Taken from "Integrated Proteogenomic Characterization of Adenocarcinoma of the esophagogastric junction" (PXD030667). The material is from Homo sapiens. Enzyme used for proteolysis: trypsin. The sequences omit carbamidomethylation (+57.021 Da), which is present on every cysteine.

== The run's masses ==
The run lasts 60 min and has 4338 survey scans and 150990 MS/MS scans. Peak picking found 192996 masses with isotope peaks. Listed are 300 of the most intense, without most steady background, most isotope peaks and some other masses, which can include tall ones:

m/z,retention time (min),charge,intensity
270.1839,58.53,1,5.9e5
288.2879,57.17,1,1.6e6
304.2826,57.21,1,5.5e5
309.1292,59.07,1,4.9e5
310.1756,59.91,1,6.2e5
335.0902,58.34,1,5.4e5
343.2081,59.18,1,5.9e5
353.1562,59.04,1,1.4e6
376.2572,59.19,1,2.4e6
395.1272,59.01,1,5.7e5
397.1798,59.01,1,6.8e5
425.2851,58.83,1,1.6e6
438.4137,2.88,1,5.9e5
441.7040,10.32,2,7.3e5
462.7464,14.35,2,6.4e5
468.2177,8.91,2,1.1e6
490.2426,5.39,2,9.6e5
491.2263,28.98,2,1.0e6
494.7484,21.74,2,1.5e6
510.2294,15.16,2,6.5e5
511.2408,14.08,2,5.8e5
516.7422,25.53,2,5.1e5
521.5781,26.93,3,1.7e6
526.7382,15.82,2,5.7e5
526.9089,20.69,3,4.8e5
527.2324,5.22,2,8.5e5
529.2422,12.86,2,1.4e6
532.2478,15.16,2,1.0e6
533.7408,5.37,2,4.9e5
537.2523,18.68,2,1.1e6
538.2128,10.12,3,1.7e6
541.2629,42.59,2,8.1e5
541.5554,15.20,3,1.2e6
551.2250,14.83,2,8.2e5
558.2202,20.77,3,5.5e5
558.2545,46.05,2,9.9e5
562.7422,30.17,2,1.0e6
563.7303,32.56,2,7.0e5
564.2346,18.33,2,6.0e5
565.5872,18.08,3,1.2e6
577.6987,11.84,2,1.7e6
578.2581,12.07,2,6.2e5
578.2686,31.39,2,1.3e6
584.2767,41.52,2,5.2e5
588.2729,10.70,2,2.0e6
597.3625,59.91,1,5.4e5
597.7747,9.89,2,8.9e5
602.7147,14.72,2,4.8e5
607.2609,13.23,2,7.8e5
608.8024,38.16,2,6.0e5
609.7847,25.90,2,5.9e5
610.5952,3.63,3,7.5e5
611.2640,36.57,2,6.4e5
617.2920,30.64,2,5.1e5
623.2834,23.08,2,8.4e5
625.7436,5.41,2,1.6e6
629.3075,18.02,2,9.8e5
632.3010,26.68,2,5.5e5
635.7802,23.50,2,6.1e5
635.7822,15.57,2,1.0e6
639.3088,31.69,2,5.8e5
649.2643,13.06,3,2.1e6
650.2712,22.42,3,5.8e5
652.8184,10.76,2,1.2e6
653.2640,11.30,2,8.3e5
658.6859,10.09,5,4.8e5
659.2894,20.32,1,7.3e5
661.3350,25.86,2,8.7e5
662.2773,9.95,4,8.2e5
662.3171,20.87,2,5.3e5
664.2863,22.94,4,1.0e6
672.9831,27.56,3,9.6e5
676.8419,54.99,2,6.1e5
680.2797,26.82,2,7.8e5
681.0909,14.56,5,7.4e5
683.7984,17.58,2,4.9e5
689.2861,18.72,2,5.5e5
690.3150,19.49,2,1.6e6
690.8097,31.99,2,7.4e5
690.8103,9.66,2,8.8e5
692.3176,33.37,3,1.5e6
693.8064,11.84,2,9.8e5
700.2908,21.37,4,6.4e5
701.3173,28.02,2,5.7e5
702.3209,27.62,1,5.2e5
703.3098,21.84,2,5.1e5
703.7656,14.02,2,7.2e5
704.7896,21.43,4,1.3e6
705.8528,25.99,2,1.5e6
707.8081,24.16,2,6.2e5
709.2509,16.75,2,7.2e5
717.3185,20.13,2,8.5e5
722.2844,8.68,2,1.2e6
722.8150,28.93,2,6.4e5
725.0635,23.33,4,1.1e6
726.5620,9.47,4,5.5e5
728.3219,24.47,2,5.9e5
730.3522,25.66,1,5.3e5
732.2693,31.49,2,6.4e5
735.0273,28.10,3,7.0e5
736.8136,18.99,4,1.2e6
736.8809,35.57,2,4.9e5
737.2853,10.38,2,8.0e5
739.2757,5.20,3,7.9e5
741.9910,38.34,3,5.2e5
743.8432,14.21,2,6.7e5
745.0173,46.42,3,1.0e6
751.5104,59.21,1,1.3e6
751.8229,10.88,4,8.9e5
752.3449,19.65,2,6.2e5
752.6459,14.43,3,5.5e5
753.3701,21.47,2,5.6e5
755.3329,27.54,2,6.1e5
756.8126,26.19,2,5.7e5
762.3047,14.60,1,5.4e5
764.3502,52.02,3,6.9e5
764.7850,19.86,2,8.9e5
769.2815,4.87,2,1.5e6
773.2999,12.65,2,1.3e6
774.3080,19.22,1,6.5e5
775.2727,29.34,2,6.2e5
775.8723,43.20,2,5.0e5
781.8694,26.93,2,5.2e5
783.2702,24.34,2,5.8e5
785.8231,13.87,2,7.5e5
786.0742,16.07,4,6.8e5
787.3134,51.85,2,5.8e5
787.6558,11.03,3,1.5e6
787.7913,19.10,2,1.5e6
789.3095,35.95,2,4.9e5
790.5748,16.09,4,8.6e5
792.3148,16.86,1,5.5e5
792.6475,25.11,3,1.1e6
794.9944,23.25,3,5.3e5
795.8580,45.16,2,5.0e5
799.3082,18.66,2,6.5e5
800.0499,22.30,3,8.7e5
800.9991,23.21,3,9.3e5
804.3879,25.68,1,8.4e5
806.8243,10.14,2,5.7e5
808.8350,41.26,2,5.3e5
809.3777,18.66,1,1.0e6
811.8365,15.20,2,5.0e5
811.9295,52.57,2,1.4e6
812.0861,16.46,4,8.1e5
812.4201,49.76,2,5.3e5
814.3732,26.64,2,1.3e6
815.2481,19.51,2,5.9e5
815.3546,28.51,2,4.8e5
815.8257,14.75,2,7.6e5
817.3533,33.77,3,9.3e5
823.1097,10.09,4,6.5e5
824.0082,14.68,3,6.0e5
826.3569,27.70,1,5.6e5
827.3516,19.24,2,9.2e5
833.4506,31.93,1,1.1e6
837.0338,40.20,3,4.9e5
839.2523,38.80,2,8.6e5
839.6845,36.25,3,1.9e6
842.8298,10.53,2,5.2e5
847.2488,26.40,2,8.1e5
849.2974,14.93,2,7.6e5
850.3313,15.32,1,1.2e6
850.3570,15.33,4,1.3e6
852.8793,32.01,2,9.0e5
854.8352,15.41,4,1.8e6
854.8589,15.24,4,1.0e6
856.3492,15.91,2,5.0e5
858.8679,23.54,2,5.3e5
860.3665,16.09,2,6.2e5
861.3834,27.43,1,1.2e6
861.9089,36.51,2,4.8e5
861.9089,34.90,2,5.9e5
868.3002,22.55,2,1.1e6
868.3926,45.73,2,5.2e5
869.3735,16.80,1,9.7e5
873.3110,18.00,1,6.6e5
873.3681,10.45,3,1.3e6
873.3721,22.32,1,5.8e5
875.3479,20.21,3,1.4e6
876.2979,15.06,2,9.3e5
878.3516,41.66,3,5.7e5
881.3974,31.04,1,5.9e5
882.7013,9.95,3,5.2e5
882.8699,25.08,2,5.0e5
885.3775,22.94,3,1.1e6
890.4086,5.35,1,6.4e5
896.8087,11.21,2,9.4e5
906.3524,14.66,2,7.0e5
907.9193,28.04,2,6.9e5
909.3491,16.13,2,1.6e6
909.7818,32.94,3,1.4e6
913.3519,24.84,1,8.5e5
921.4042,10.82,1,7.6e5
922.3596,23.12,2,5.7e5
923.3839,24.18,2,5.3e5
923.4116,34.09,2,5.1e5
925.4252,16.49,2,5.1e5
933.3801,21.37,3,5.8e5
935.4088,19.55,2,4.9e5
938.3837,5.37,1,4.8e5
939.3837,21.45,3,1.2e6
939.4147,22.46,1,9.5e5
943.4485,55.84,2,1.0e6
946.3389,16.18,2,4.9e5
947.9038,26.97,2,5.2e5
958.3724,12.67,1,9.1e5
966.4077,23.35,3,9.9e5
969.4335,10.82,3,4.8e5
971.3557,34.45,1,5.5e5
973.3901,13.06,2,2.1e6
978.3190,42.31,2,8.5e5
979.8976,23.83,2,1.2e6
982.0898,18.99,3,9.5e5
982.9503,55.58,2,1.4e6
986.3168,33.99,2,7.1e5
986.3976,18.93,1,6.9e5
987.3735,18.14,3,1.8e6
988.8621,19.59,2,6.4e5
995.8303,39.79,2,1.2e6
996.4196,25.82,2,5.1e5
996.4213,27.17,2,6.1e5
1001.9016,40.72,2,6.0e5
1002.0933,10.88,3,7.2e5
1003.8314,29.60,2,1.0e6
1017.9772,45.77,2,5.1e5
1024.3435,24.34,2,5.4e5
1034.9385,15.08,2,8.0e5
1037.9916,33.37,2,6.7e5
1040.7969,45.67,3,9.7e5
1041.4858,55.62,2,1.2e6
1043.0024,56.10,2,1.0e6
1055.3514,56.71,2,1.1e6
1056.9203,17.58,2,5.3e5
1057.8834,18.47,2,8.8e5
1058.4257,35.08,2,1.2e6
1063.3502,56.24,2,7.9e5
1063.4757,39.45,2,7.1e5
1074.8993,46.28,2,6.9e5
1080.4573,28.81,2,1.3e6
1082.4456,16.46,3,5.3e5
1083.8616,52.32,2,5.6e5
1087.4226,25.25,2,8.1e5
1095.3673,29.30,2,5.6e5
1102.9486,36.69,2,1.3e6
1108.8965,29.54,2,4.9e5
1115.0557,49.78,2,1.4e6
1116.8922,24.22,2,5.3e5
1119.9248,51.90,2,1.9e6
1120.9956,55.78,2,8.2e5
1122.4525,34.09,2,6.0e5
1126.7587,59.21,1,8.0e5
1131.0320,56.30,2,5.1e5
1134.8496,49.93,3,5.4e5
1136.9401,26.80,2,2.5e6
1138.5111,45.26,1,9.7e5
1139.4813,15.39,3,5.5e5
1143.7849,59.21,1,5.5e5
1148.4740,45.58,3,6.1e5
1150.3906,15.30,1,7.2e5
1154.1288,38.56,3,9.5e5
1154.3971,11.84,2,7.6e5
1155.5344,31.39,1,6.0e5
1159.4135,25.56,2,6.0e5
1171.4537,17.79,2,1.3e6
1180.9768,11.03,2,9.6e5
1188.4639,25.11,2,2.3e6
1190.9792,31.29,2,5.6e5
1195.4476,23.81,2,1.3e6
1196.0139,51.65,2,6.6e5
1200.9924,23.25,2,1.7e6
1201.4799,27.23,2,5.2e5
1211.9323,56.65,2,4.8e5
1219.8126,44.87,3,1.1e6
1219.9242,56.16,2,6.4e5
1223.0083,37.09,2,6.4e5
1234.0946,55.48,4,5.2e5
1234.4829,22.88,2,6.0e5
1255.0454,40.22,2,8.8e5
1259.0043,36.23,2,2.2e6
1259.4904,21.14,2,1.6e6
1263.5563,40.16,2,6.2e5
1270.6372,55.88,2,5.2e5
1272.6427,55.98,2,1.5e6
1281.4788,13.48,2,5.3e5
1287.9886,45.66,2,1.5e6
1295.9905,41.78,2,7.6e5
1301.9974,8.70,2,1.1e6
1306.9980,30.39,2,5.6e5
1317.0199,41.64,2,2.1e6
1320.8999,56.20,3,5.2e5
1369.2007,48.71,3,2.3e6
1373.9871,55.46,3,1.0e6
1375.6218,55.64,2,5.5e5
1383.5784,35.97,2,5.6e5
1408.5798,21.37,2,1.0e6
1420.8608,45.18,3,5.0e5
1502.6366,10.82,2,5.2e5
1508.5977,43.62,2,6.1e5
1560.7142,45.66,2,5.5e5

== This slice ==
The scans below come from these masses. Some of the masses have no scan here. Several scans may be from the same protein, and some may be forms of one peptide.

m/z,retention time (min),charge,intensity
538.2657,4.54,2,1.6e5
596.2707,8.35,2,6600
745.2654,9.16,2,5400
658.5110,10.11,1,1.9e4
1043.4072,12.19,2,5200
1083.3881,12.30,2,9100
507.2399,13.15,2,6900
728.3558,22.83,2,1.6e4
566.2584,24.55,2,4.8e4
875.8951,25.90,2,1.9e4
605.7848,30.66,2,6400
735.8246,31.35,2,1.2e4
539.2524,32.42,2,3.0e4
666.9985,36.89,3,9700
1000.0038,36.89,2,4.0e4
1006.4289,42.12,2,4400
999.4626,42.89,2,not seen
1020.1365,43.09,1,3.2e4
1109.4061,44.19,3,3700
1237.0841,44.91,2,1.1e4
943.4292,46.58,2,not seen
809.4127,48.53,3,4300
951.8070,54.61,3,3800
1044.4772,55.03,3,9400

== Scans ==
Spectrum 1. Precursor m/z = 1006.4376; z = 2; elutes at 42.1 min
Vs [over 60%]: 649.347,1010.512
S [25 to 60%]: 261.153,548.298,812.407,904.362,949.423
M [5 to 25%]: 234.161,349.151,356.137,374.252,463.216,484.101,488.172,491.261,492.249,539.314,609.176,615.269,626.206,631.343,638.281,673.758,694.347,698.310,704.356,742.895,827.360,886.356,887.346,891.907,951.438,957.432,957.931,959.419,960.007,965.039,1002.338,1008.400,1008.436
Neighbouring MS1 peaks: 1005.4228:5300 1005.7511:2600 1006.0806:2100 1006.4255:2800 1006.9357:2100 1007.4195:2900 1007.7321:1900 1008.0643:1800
Fragment ions: [(261.15, "y3"), (548.30, "y6"), (649.35, "y7"), (812.41, "y8"), (1010.51, "y10"), (1002.34, "b8"), (631.34, "y7-H2O"), (698.31, "y14-H3PO4²⁺"), (827.36, "y16-H3PO4²⁺"), (615.27, "b5-H2O"), (904.36, "b8-H3PO4"), (957.43, "precursor-H3PO4²⁺"), (463.22, "internal PTYT"), (484.10, "internal NS[Phospho]SD"), (957.93, "precursor-H3PO4²⁺ isotope")]
Potential peptides:
#1 FLEENS[Phospho]SDPTYTSSLGGK 55%
#2 FLEENSS[Phospho]DPTYTSSLGGK 35%
From: Ephrin type-B receptor 4 (EPHB4, P54760)

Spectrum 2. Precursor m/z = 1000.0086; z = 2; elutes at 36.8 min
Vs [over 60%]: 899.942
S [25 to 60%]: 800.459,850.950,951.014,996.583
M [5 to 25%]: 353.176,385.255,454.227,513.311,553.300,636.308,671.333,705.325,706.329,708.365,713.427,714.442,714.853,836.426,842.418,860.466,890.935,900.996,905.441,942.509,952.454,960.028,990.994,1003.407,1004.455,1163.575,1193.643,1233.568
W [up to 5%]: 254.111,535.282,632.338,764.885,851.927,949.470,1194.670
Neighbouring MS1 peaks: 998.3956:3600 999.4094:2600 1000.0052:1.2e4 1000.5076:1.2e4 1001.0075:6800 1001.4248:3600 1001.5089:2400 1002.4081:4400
Fragment ions: [(385.26, "y3"), (513.31, "y4"), (713.43, "y6"), (800.46, "y7"), (996.58, "y9"), (1163.58, "y10"), (714.85, "y12²⁺"), (899.94, "y16²⁺"), (949.47, "y17²⁺"), (708.37, "b7"), (836.43, "b8"), (1003.41, "b9"), (1193.64, "y11-H3PO4"), (706.33, "y12-NH3²⁺"), (842.42, "y15-H2O²⁺"), (850.95, "y16-H3PO4²⁺"), (890.94, "y16-H2O²⁺"), (454.23, "b5-H2O"), (553.30, "b6-H2O"), (905.44, "b9-H3PO4"), (951.01, "precursor-H3PO4²⁺"), (990.99, "precursor-H2O²⁺"), (636.31, "internal PSSVHQ")]
Potential peptides:
#1 TVPSSVHQS[Phospho]PVSSLQPIR 99%
From: Metal transporter CNNM3 (CNNM3, Q8NE01)

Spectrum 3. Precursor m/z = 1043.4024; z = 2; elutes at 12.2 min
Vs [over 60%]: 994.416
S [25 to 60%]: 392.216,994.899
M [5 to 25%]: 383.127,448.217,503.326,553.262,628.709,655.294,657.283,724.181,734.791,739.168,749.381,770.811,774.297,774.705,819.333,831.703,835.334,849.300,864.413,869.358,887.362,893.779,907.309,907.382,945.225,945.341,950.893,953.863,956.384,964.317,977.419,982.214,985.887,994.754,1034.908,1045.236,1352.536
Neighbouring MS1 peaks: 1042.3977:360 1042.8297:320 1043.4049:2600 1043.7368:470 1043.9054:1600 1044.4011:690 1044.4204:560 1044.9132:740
Fragment ions: [(392.22, "y4"), (749.38, "y7"), (864.41, "y8"), (1352.54, "y12"), (770.81, "y14²⁺"), (383.13, "b3"), (849.30, "b7"), (964.32, "b8"), (950.89, "y17-H3PO4²⁺"), (448.22, "b4-H3PO4"), (734.79, "b13-H3PO4²⁺"), (994.42, "precursor-H3PO4²⁺"), (1034.91, "precursor-NH3²⁺")]
Potential peptides:
#1 SKS[Phospho]YSTDDEEDTQQSTGK 45%
#2 S[Phospho]KSYSTDDEEDTQQSTGK 35%
#3 SKSYST[Phospho]DDEEDTQQSTGK 15%
#4 SKSYS[Phospho]TDDEEDTQQSTGK 5%
From: 1-phosphatidylinositol 4,5-bisphosphate phosphodiesterase eta-1 (PLCH1, Q4KWH8)

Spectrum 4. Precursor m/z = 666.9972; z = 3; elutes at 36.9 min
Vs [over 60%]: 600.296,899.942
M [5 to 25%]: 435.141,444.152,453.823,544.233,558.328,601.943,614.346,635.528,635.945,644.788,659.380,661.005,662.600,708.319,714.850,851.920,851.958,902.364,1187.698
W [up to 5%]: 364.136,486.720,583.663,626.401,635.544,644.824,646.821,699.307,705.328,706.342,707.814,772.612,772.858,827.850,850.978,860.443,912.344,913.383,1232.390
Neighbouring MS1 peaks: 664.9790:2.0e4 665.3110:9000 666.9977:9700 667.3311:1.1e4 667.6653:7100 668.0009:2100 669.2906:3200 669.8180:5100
Fragment ions: no ion series assigned
Potential peptides: no confident match

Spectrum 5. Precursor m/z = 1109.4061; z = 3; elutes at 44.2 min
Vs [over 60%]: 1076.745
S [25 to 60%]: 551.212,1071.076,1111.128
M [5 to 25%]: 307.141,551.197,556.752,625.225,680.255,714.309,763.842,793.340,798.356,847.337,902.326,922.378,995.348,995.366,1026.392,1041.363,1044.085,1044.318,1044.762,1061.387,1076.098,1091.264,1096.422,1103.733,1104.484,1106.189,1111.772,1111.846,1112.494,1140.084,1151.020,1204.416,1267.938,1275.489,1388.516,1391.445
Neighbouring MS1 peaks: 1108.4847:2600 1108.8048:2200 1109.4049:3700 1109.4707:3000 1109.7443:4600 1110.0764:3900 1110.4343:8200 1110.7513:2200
Fragment ions: [(307.14, "y2"), (551.21, "y4"), (680.26, "y5"), (793.34, "y6"), (922.38, "y7"), (1026.39, "b18²⁺"), (1388.52, "b24²⁺"), (1096.42, "b20-H3PO4²⁺"), (1076.75, "precursor-H3PO4³⁺"), (1103.73, "precursor-NH3³⁺")]
Potential peptides:
#1 LPYHLGDDAEEGEVS[Phospho]DEDS[Phospho]ADEIEDECK 60%
#2 LPY[Phospho]HLGDDAEEGEVSDEDS[Phospho]ADEIEDECK 25%
From: 1-phosphatidylinositol 4,5-bisphosphate phosphodiesterase eta-1 (PLCH1, Q4KWH8)

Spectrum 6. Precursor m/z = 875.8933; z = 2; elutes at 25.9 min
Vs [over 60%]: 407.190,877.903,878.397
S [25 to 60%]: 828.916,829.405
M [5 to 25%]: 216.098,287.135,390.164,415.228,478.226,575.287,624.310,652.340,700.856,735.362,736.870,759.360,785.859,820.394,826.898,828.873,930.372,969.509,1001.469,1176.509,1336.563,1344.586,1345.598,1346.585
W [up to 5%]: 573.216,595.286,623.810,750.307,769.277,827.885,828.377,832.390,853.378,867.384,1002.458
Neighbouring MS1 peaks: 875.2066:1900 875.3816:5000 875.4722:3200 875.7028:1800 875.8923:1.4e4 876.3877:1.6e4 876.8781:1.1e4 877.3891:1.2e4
Fragment ions: [(407.19, "y3"), (478.23, "y4"), (575.29, "y5"), (1001.47, "y11"), (1336.56, "y14"), (832.39, "y17²⁺"), (216.10, "b2"), (287.14, "b3"), (415.23, "b4"), (750.31, "b7"), (1176.51, "b13"), (1344.59, "b15"), (390.16, "y3-NH3"), (652.34, "b7-H3PO4"), (623.81, "b15-H3PO4²⁺"), (826.90, "precursor-H3PO4²⁺"), (867.38, "precursor-NH3²⁺"), (624.31, "b15-H3PO4²⁺ isotope"), (1345.60, "b15 isotope")]
Potential peptides:
#1 SQAKPGT[Phospho]PGGTGGPAPQY 90%
From: Ephrin type-B receptor 4 (EPHB4, P54760)

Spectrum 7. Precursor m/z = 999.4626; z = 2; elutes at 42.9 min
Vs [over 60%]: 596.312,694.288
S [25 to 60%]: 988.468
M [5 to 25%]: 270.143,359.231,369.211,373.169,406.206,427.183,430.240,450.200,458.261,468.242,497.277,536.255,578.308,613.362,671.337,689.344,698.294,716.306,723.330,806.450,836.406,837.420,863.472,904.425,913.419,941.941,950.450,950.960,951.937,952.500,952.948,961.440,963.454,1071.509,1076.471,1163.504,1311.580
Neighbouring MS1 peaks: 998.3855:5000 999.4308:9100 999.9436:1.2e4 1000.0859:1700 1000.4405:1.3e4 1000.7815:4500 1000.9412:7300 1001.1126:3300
Fragment ions: no ion series assigned
Potential peptides: no reliable match

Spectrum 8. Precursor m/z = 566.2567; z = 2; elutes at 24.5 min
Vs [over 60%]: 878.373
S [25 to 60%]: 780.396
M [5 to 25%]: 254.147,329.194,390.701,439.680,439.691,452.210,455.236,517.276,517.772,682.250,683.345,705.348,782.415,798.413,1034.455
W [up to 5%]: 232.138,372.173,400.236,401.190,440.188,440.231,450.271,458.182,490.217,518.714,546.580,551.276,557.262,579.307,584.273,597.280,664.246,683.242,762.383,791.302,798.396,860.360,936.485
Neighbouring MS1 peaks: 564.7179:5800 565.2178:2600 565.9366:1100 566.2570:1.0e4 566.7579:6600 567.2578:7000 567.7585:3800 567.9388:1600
Fragment ions: [(232.14, "y2"), (329.19, "y3"), (682.25, "y6"), (878.37, "y8"), (439.69, "y8²⁺"), (1034.46, "y10"), (254.15, "b3"), (450.27, "b5"), (579.31, "b6"), (455.24, "y5-H3PO4"), (584.27, "y6-H3PO4"), (664.25, "y6-H2O"), (683.35, "y7-H3PO4"), (780.40, "y8-H3PO4"), (860.36, "y8-H2O"), (390.70, "y8-H3PO4²⁺"), (440.23, "y9-H3PO4²⁺"), (936.49, "y10-H3PO4"), (705.35, "b8-H3PO4"), (517.28, "precursor-H3PO4²⁺"), (557.26, "precursor-H2O²⁺")]
Potential peptides:
#1 PGVPVEGS[Phospho]PGR 99%
From: Metal transporter CNNM3 (CNNM3, Q8NE01)

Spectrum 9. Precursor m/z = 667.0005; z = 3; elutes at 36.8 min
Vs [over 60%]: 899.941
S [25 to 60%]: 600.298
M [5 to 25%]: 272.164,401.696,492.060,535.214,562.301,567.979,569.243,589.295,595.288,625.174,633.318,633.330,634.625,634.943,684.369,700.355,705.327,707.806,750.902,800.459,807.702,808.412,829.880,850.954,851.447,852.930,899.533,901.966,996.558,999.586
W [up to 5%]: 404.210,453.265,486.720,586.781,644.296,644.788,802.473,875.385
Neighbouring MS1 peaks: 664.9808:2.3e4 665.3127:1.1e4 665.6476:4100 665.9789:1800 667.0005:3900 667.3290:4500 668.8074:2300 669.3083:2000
Fragment ions: [(800.46, "y7"), (899.53, "y8"), (899.94, "y16²⁺"), (600.30, "y16³⁺"), (633.32, "y17³⁺"), (850.95, "y16-H3PO4²⁺")]
Potential peptides:
#1 TVPSSVHQS[Phospho]PVSSLQPIR 40%
From: Metal transporter CNNM3 (CNNM3, Q8NE01), if the peptide is right

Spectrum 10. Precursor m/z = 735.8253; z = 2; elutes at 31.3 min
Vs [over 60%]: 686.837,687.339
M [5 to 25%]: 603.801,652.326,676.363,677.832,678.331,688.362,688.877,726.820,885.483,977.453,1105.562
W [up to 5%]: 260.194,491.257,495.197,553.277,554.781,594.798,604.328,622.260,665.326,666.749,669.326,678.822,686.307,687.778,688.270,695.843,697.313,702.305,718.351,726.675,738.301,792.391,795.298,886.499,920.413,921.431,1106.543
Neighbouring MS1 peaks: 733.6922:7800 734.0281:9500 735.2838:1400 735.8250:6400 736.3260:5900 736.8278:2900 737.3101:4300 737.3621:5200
Fragment ions: [(260.19, "y2"), (676.36, "y5"), (977.45, "y8"), (553.28, "y9²⁺"), (603.80, "y10²⁺"), (652.33, "y11²⁺"), (594.80, "y10-H2O²⁺"), (697.31, "b7-H3PO4"), (686.84, "precursor-H3PO4²⁺"), (726.82, "precursor-H2O²⁺"), (687.34, "precursor-H3PO4²⁺ isotope")]
Potential peptides:
#1 S[Phospho]PTKGEDWETLK 99%
From: 1-phosphatidylinositol 4,5-bisphosphate phosphodiesterase eta-1 (PLCH1, Q4KWH8)

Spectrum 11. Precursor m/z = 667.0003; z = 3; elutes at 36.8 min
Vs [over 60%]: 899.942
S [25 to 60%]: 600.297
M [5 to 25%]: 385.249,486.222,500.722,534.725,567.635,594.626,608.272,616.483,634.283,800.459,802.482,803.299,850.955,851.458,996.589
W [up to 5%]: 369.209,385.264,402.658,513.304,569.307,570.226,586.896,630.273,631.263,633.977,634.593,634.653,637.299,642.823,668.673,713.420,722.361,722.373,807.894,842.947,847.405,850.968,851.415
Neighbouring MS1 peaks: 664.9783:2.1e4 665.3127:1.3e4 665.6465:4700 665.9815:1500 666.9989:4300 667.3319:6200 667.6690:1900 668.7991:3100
Same neutral mass as scan 2, in a different charge state and at about the same time. The peaks in common include scan 2's y3, y6, y7, y9 and y16²⁺.
Fragment ions: [(385.25, "y3"), (713.42, "y6"), (800.46, "y7"), (996.59, "y9"), (851.42, "y15²⁺"), (899.94, "y16²⁺"), (600.30, "y16³⁺"), (807.89, "b15²⁺"), (850.96, "y16-H3PO4²⁺"), (847.41, "b16-H2O²⁺")]
Potential peptides:
#1 TVPSSVHQS[Phospho]PVSSLQPIR 80%
From: Metal transporter CNNM3 (CNNM3, Q8NE01), if the peptide is right

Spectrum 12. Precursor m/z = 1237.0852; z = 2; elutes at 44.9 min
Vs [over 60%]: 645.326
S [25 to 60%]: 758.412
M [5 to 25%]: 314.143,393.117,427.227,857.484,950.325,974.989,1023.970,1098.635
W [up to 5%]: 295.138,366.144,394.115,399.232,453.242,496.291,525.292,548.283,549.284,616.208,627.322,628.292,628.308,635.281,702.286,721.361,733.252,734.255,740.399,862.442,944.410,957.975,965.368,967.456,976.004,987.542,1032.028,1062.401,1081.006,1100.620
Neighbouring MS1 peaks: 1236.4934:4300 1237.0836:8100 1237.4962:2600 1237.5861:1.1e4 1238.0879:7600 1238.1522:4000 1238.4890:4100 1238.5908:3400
Fragment ions: [(645.33, "y6"), (758.41, "y7"), (857.48, "y8"), (1023.97, "y18²⁺"), (314.14, "b3"), (427.23, "b4"), (627.32, "y6-H2O"), (628.31, "y6-NH3"), (740.40, "y7-H2O"), (974.99, "y18-H3PO4²⁺"), (721.36, "b7-H3PO4"), (399.23, "a4"), (393.12, "internal PQS[Phospho]"), (453.24, "internal QNLP"), (733.25, "internal PQS[Phospho]PEN")]
Potential peptides:
#1 AQNLPQS[Phospho]PENTDLQVIPGSQTR 75%
#2 AQNLPQSPENT[Phospho]DLQVIPGSQTR 15%
From: Metal transporter CNNM3 (CNNM3, Q8NE01)

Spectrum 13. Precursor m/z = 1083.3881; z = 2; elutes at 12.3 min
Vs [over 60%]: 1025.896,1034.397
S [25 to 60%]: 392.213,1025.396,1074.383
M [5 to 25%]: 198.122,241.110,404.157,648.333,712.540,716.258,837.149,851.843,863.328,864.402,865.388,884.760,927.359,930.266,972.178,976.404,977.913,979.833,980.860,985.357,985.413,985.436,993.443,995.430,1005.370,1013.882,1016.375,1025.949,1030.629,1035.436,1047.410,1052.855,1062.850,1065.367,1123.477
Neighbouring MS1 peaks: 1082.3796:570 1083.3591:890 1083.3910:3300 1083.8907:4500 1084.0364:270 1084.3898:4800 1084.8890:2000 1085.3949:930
Fragment ions: [(392.21, "y4"), (648.33, "y6"), (864.40, "y8"), (993.44, "y9"), (976.40, "y9-NH3"), (198.12, "b2-H3PO4"), (716.26, "b6-H3PO4"), (1034.40, "precursor-H3PO4²⁺"), (1074.38, "precursor-H2O²⁺")]
Potential peptides:
#1 S[Phospho]KSYST[Phospho]DDEEDTQQSTGK 30%
#2 S[Phospho]KS[Phospho]YSTDDEEDTQQSTGK 25%
#3 S[Phospho]KSYS[Phospho]TDDEEDTQQSTGK 15%
#4 S[Phospho]KSY[Phospho]STDDEEDTQQSTGK 10%
From: 1-phosphatidylinositol 4,5-bisphosphate phosphodiesterase eta-1 (PLCH1, Q4KWH8), if the peptide is right

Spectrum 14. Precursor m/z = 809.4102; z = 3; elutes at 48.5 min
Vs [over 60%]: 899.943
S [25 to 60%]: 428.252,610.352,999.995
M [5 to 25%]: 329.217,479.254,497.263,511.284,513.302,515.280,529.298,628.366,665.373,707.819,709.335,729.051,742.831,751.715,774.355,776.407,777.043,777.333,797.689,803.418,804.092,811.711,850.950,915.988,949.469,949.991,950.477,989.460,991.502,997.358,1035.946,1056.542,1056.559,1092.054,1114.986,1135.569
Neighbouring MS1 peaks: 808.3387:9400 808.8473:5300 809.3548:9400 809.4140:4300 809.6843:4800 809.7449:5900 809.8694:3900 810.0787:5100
Fragment ions: [(899.94, "y16²⁺"), (949.47, "y17²⁺"), (1000.00, "y18²⁺"), (1056.54, "y19²⁺"), (1092.05, "y20²⁺"), (1135.57, "y21²⁺"), (428.25, "b5"), (529.30, "b6"), (628.37, "b7"), (850.95, "y16-H3PO4²⁺"), (991.50, "y18-NH3²⁺"), (511.28, "b6-H2O"), (610.35, "b7-H2O"), (803.42, "precursor-H2O³⁺")]
Potential peptides:
#1 GVSALTVPSSVHQSPVSS[Phospho]LQPIR 30%
#2 GVSALTVPSSVHQS[Phospho]PVSSLQPIR 30%
#3 GVSALTVPSSVHQSPVS[Phospho]SLQPIR 25%
From: Metal transporter CNNM3 (CNNM3, Q8NE01)

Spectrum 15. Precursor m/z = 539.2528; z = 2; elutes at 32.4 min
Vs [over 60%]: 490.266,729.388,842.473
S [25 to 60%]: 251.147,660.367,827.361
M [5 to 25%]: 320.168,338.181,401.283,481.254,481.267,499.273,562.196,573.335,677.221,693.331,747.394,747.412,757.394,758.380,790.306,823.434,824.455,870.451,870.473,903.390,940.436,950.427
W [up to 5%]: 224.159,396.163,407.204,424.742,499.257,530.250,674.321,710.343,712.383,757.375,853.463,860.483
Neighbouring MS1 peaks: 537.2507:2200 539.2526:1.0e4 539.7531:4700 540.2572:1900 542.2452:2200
Fragment ions: [(401.28, "y3"), (573.34, "y5"), (660.37, "y6"), (827.36, "y7"), (940.44, "y8"), (251.15, "b2"), (562.20, "b5"), (677.22, "b6"), (790.31, "b7"), (903.39, "b8"), (499.27, "y4-NH3"), (729.39, "y7-H3PO4"), (842.47, "y8-H3PO4"), (320.17, "b3-H3PO4"), (407.20, "b4-H3PO4"), (490.27, "precursor-H3PO4²⁺"), (530.25, "precursor-H2O²⁺")]
Potential peptides:
#1 HLS[Phospho]SGDLLR 80%
#2 HLSS[Phospho]GDLLR 15%
From: GTP:AMP phosphotransferase AK3, mitochondrial (AK3, Q9UIJ7)

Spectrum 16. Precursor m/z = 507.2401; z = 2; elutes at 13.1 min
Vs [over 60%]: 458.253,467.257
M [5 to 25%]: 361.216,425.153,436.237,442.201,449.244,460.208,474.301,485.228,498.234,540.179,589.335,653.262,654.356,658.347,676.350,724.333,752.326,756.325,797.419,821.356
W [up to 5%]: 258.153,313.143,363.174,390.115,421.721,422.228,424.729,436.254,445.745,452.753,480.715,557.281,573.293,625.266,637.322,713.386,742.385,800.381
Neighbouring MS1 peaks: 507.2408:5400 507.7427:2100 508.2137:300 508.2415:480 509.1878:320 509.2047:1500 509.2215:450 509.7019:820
Fragment ions: [(361.22, "y3"), (474.30, "y4"), (589.34, "y5"), (756.33, "y6"), (258.15, "b2"), (425.15, "b3"), (540.18, "b4"), (653.26, "b5"), (752.33, "b6"), (658.35, "y6-H3PO4"), (442.20, "b4-H3PO4"), (654.36, "b6-H3PO4"), (821.36, "b7-H2O"), (625.27, "a5"), (724.33, "a6"), (458.25, "precursor-H3PO4²⁺"), (498.23, "precursor-H2O²⁺")]
Potential peptides:
#1 TRS[Phospho]DIVSR 99%
From: Protein disulfide-isomerase A6 (PDIA6, Q15084)

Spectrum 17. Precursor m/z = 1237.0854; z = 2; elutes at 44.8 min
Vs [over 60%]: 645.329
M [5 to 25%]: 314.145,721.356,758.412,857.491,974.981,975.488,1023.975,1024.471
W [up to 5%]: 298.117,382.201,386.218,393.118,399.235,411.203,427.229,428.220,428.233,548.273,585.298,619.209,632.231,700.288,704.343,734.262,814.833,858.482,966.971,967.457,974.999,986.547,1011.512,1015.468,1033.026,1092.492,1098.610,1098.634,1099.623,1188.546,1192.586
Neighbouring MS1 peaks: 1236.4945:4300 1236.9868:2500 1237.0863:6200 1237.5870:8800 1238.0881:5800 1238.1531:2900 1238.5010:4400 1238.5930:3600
Fragment ions: [(548.27, "y5"), (645.33, "y6"), (758.41, "y7"), (857.49, "y8"), (1098.63, "y10"), (1023.98, "y18²⁺"), (314.15, "b3"), (427.23, "b4"), (386.22, "y3-H2O"), (974.98, "y18-H3PO4²⁺"), (1015.47, "y18-NH3²⁺"), (721.36, "b7-H3PO4"), (399.24, "a4"), (393.12, "internal PQS[Phospho]"), (619.21, "internal PQS[Phospho]PE"), (975.49, "y18-H3PO4²⁺ isotope"), (1024.47, "y18²⁺ isotope")]
Potential peptides:
#1 AQNLPQS[Phospho]PENTDLQVIPGSQTR 75%
#2 AQNLPQSPENT[Phospho]DLQVIPGSQTR 15%
From: Metal transporter CNNM3 (CNNM3, Q8NE01)

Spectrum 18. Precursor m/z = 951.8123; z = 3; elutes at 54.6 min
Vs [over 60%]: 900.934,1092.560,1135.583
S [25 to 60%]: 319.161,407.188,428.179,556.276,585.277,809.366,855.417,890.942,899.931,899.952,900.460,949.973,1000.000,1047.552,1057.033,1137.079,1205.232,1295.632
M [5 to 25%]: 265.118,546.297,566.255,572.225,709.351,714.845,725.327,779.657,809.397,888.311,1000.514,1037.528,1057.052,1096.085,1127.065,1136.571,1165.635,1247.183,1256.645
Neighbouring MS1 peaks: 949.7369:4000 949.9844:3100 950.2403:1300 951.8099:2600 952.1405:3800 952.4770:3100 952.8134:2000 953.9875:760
Fragment ions: [(714.85, "y12²⁺"), (899.95, "y16²⁺"), (1000.00, "y18²⁺"), (1135.58, "y21²⁺"), (265.12, "b2"), (428.18, "b3"), (855.42, "b8"), (890.94, "y16-H2O²⁺"), (1047.55, "y19-H2O²⁺"), (1127.07, "y21-NH3²⁺"), (566.26, "b5-H2O"), (1037.53, "b10-H2O"), (407.19, "internal YGVS"), (900.46, "y16²⁺ isotope")]
Potential peptides:
#1 TYYGVSALTVPSSVHQS[Phospho]PVSSLQPIR 15%
#2 TYYGVSALTVPSSVHQSPVSS[Phospho]LQPIR 10%
#3 TYYGVSALTVPSSVHQSPVS[Phospho]SLQPIR 5%
From: Metal transporter CNNM3 (CNNM3, Q8NE01), if the peptide is right

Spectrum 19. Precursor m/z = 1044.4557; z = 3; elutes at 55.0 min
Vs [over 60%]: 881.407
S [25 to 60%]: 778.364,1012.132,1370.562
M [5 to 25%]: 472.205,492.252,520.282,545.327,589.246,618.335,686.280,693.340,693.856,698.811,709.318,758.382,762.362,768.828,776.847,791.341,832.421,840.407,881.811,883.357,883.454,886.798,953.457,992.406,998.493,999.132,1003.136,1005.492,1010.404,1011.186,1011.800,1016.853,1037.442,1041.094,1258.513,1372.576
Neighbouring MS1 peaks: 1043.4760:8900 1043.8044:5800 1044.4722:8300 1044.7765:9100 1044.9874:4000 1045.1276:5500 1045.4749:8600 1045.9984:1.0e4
Fragment ions: [(618.34, "y5"), (778.36, "y6"), (1005.49, "y8"), (881.41, "y15²⁺"), (492.25, "b5"), (1370.56, "b12"), (832.42, "y15-H3PO4²⁺"), (1011.80, "precursor-H3PO4³⁺")]
Potential peptides:
#1 SPGHILCCECGVPIS[Phospho]PNPANICVACLR 60%
From: 60S ribosomal export protein NMD3 (NMD3, Q96D46), if the peptide is right

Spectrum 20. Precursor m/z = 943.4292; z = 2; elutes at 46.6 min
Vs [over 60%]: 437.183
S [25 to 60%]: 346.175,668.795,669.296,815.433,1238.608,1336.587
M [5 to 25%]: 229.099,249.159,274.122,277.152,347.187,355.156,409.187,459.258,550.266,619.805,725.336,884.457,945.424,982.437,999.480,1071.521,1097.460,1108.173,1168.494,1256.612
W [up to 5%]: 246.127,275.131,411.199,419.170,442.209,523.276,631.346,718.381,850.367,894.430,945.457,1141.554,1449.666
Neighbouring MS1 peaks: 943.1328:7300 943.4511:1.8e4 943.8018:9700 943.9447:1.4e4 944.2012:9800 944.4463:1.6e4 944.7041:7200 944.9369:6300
Fragment ions: [(631.35, "y5"), (718.38, "y6"), (815.43, "y7"), (982.44, "y8"), (1097.46, "y9"), (1336.59, "y12"), (668.80, "y12²⁺"), (1449.67, "y13"), (725.34, "y13²⁺"), (277.15, "b2"), (437.18, "b3"), (550.27, "b4"), (884.46, "y8-H3PO4"), (999.48, "y9-H3PO4"), (1141.55, "y11-H3PO4"), (1238.61, "y12-H3PO4"), (619.81, "y12-H3PO4²⁺"), (419.17, "b3-H2O"), (249.16, "a2"), (409.19, "a3"), (894.43, "precursor-H3PO4²⁺"), (246.13, "internal LC-CO"), (274.12, "internal LC"), (442.21, "internal CIPA"), (669.30, "y12²⁺ isotope")]
Potential peptides:
#1 YLCIPAADS[Phospho]PSQNLTR 99%
From: Dual specificity protein phosphatase 22 (DUSP22, Q9NRW4)

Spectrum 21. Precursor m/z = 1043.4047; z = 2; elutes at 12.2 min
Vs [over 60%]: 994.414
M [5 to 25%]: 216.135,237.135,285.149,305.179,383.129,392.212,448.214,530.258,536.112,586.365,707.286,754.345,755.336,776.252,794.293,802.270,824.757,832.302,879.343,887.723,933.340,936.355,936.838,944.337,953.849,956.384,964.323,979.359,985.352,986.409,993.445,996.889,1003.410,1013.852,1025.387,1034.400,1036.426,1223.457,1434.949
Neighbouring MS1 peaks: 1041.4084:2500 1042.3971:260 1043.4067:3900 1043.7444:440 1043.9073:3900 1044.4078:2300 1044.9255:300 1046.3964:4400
Fragment ions: [(305.18, "y3"), (392.21, "y4"), (993.45, "y9"), (216.14, "b2"), (383.13, "b3"), (964.32, "b8"), (285.15, "b3-H3PO4"), (448.21, "b4-H3PO4"), (933.34, "b16-NH3²⁺"), (994.41, "precursor-H3PO4²⁺"), (1034.40, "precursor-H2O²⁺")]
Potential peptides:
#1 SKS[Phospho]YSTDDEEDTQQSTGK 65%
#2 S[Phospho]KSYSTDDEEDTQQSTGK 10%
#3 SKSYS[Phospho]TDDEEDTQQSTGK 5%
From: 1-phosphatidylinositol 4,5-bisphosphate phosphodiesterase eta-1 (PLCH1, Q4KWH8)

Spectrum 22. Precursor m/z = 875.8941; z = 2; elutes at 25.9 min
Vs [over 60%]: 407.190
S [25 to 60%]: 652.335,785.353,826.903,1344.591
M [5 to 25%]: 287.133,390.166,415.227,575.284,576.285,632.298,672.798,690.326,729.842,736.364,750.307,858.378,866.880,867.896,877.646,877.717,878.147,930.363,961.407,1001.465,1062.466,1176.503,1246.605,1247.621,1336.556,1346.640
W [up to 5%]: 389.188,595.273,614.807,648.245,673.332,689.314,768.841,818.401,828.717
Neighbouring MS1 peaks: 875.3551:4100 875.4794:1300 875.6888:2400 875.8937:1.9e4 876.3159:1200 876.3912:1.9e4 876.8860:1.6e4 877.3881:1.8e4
The same precursor as scan 6 and at about the same time. Shared peaks include scan 6's b4, b7, b13, b15, y3, y5, y11 and y14.
Fragment ions: [(407.19, "y3"), (575.28, "y5"), (632.30, "y6"), (689.31, "y7"), (1001.47, "y11"), (1336.56, "y14"), (287.13, "b3"), (415.23, "b4"), (750.31, "b7"), (961.41, "b10"), (1062.47, "b11"), (1176.50, "b13"), (1344.59, "b15"), (672.80, "b15²⁺"), (785.35, "b17²⁺"), (390.17, "y3-NH3"), (652.34, "b7-H3PO4"), (1246.61, "b15-H3PO4"), (736.36, "b17-H3PO4²⁺"), (826.90, "precursor-H3PO4²⁺"), (866.88, "precursor-H2O²⁺")]
Potential peptides:
#1 SQAKPGT[Phospho]PGGTGGPAPQY 99%
From: Ephrin type-B receptor 4 (EPHB4, P54760)

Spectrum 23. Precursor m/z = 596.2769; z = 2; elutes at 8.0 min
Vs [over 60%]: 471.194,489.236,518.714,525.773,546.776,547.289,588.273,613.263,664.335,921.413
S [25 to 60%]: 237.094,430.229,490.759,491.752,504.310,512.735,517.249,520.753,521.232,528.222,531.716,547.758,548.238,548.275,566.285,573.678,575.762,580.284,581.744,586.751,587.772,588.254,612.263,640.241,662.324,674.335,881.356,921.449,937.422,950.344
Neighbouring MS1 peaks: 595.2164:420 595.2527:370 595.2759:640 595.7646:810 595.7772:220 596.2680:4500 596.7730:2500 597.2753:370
Fragment ions: [(580.28, "y5"), (921.41, "y8"), (612.26, "b5"), (587.77, "precursor-NH3²⁺")]
Potential peptides:
#1 NRPEDYQGGR 45%
From: Protein disulfide-isomerase A6 (PDIA6, Q15084), if the peptide is right

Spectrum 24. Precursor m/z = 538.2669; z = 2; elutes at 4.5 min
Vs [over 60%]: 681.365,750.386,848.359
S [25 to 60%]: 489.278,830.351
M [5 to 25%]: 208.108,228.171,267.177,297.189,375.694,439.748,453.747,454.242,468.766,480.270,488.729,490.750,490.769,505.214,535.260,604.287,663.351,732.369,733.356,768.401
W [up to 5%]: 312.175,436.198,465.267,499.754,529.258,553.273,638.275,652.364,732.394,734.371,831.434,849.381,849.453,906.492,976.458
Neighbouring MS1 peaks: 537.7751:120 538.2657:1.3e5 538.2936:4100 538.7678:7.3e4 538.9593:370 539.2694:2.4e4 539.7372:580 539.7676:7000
Fragment ions: [(681.37, "y7"), (848.36, "y8"), (976.46, "y9"), (488.73, "y9²⁺"), (228.17, "b2"), (830.35, "b8"), (663.35, "y7-H2O"), (750.39, "y8-H3PO4"), (375.69, "y8-H3PO4²⁺"), (439.75, "y9-H3PO4²⁺"), (297.19, "b3-H3PO4"), (732.37, "b8-H3PO4"), (831.43, "b9-H3PO4"), (489.28, "precursor-H3PO4²⁺"), (529.26, "precursor-H2O²⁺"), (535.26, "internal PGSGHV")]
Potential peptides:
#1 VKS[Phospho]PGSGHVK 99%
From: Tripartite motif-containing protein 2 (TRIM2, Q9C040)

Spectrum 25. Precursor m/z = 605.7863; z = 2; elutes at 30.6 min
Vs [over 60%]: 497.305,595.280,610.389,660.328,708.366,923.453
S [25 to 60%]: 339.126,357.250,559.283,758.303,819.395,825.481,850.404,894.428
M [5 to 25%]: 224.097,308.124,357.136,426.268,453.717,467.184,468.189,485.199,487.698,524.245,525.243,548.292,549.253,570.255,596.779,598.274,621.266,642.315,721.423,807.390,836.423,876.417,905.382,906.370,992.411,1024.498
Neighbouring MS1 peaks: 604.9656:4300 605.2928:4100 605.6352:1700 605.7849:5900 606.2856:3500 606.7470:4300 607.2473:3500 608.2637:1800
Fragment ions: [(357.25, "y3"), (524.25, "y4"), (595.28, "y5"), (708.37, "y6"), (836.42, "y7"), (923.45, "y8"), (1024.50, "y9"), (426.27, "y4-H3PO4"), (497.31, "y5-H3PO4"), (610.39, "y6-H3PO4"), (819.40, "y7-NH3"), (825.48, "y8-H3PO4"), (453.72, "y8-NH3²⁺"), (357.14, "b4-H2O"), (485.20, "b5-H2O"), (598.27, "b6-H2O"), (596.78, "precursor-H2O²⁺")]
Potential peptides:
#1 EGTSQLAS[Phospho]PLK 99%
From: 1-phosphatidylinositol 4,5-bisphosphate phosphodiesterase eta-1 (PLCH1, Q4KWH8)

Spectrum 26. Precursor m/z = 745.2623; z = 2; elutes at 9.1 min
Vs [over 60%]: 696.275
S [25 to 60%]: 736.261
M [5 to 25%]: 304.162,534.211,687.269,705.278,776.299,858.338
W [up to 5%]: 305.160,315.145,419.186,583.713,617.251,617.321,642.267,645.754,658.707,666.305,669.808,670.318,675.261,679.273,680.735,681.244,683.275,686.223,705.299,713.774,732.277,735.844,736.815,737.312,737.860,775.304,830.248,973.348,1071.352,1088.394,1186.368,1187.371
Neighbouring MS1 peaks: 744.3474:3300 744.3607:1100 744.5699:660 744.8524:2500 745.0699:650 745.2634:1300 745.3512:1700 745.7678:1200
Fragment ions: [(304.16, "y2"), (419.19, "y3"), (534.21, "y4"), (830.25, "y6"), (680.74, "y10²⁺"), (775.30, "b6"), (1071.35, "b8"), (1186.37, "b9"), (617.25, "y5-H3PO4"), (732.28, "y6-H3PO4"), (1187.37, "y9-NH3"), (642.27, "b5-H2O"), (858.34, "b7-H3PO4"), (1088.39, "b9-H3PO4"), (696.28, "precursor-H3PO4²⁺"), (736.26, "precursor-H2O²⁺")]
Potential peptides:
#1 ERENMDT[Phospho]DDER 99%
From: 60S ribosomal export protein NMD3 (NMD3, Q96D46)

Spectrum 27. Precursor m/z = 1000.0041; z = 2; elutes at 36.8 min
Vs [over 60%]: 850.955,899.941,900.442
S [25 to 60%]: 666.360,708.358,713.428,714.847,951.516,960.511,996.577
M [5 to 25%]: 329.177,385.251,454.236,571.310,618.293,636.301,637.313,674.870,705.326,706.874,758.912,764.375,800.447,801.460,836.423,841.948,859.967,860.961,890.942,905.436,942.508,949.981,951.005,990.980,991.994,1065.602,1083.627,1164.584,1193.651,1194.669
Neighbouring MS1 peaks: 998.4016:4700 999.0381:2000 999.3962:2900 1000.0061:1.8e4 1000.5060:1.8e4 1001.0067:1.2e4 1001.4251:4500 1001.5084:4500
The same precursor as scan 2 and at about the same time. The peaks in common include scan 2's b7, b8, y3, y6, y7, y9, y12²⁺ and y16²⁺.
Fragment ions: [(385.25, "y3"), (713.43, "y6"), (800.45, "y7"), (996.58, "y9"), (714.85, "y12²⁺"), (764.38, "y13²⁺"), (899.94, "y16²⁺"), (571.31, "b6"), (708.36, "b7"), (836.42, "b8"), (1065.60, "y10-H3PO4"), (1193.65, "y11-H3PO4"), (637.31, "y11-H2O²⁺"), (758.91, "y14-H3PO4²⁺"), (850.96, "y16-H3PO4²⁺"), (890.94, "y16-H2O²⁺"), (454.24, "b5-H2O"), (905.44, "b9-H3PO4"), (951.01, "precursor-H3PO4²⁺"), (990.98, "precursor-H2O²⁺"), (329.18, "internal SLQ"), (636.30, "internal PSSVHQ"), (900.44, "y16²⁺ isotope")]
Potential peptides:
#1 TVPSSVHQS[Phospho]PVSSLQPIR 99%
From: Metal transporter CNNM3 (CNNM3, Q8NE01)

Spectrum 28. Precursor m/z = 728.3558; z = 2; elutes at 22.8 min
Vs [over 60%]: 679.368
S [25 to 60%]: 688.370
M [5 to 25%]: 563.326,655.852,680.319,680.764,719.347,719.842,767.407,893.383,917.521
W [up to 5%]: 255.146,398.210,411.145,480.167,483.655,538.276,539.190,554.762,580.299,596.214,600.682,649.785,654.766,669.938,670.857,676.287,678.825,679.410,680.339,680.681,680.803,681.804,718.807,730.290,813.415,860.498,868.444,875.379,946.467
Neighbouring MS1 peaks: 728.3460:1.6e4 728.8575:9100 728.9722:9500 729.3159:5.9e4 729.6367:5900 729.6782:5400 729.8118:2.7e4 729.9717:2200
Fragment ions: [(563.33, "y5"), (860.50, "y8"), (917.52, "y9"), (411.15, "b3"), (539.19, "b4"), (596.21, "b5"), (893.38, "b8"), (255.15, "y2-NH3"), (875.38, "b8-H2O"), (398.21, "b8-H3PO4²⁺"), (679.37, "precursor-H3PO4²⁺"), (719.35, "precursor-H2O²⁺"), (719.84, "precursor-NH3²⁺")]
Potential peptides:
#1 RS[Phospho]SQGPTVPPPPR 55%
#2 RSS[Phospho]QGPTVPPPPR 35%
From: Transmembrane protein 163 (TMEM163, Q8TC26)

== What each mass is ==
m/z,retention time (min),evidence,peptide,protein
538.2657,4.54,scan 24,VKS[Phospho]PGSGHVK,TRIM2
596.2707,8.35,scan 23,NRPEDYQGGR (only a guess),"PDIA6, if the peptide is right"
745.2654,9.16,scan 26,ERENMDT[Phospho]DDER,NMD3
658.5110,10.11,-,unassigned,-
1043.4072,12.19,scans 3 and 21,SKS[Phospho]YSTDDEEDTQQSTGK (site uncertain),PLCH1
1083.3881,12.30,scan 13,S[Phospho]KSYST[Phospho]DDEEDTQQSTGK (only a guess),"PLCH1, if the peptide is right"
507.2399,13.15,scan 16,TRS[Phospho]DIVSR,PDIA6
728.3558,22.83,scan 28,RS[Phospho]SQGPTVPPPPR (site uncertain),TMEM163
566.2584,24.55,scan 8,PGVPVEGS[Phospho]PGR,CNNM3
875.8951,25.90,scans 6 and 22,SQAKPGT[Phospho]PGGTGGPAPQY,EPHB4
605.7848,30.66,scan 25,EGTSQLAS[Phospho]PLK,PLCH1
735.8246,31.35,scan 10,S[Phospho]PTKGEDWETLK,PLCH1
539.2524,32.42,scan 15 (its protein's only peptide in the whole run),HLS[Phospho]SGDLLR (site uncertain),AK3 (rests on one peptide)
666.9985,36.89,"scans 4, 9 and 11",TVPSSVHQS[Phospho]PVSSLQPIR (uncertain),"CNNM3, if the peptide is right"
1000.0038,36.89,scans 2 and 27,TVPSSVHQS[Phospho]PVSSLQPIR,CNNM3
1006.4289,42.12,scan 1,FLEENS[Phospho]SDPTYTSSLGGK (site uncertain),EPHB4
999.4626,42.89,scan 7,unassigned,-
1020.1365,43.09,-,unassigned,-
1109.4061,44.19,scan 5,LPYHLGDDAEEGEVS[Phospho]DEDS[Phospho]ADEIEDECK (site uncertain),PLCH1
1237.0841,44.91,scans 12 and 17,AQNLPQS[Phospho]PENTDLQVIPGSQTR (site uncertain),CNNM3
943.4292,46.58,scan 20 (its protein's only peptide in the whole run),YLCIPAADS[Phospho]PSQNLTR,DUSP22 (rests on one peptide)
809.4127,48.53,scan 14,GVSALTVPSSVHQSPVSS[Phospho]LQPIR (site uncertain),CNNM3
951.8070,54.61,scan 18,TYYGVSALTVPSSVHQS[Phospho]PVSSLQPIR (only a guess),"CNNM3, if the peptide is right"
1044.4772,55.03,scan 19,SPGHILCCECGVPIS[Phospho]PNPANICVACLR (uncertain),"NMD3, if the peptide is right"

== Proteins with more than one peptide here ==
- Scans 1, 6 and 22: 2 peptides of Ephrin type-B receptor 4 (EPHB4, P54760). These scans cover residues 764-781 and 970-987 of its 987 residues.
- Scans 2, 8, 12, 14, 17 and 27: 4 peptides of Metal transporter CNNM3 (CNNM3, Q8NE01). These scans cover residues 586-608, 655-676 and 693-703 of its 707 residues. Scans 9, 11 and 18 may belong here too.
- Scans 3, 5, 10, 21 and 25: 4 peptides of 1-phosphatidylinositol 4,5-bisphosphate phosphodiesterase eta-1 (PLCH1, Q4KWH8). These scans cover residues 446-473, 563-580, 1318-1329 and 1379-1389 of its 1693 residues. Scan 13 may belong here too.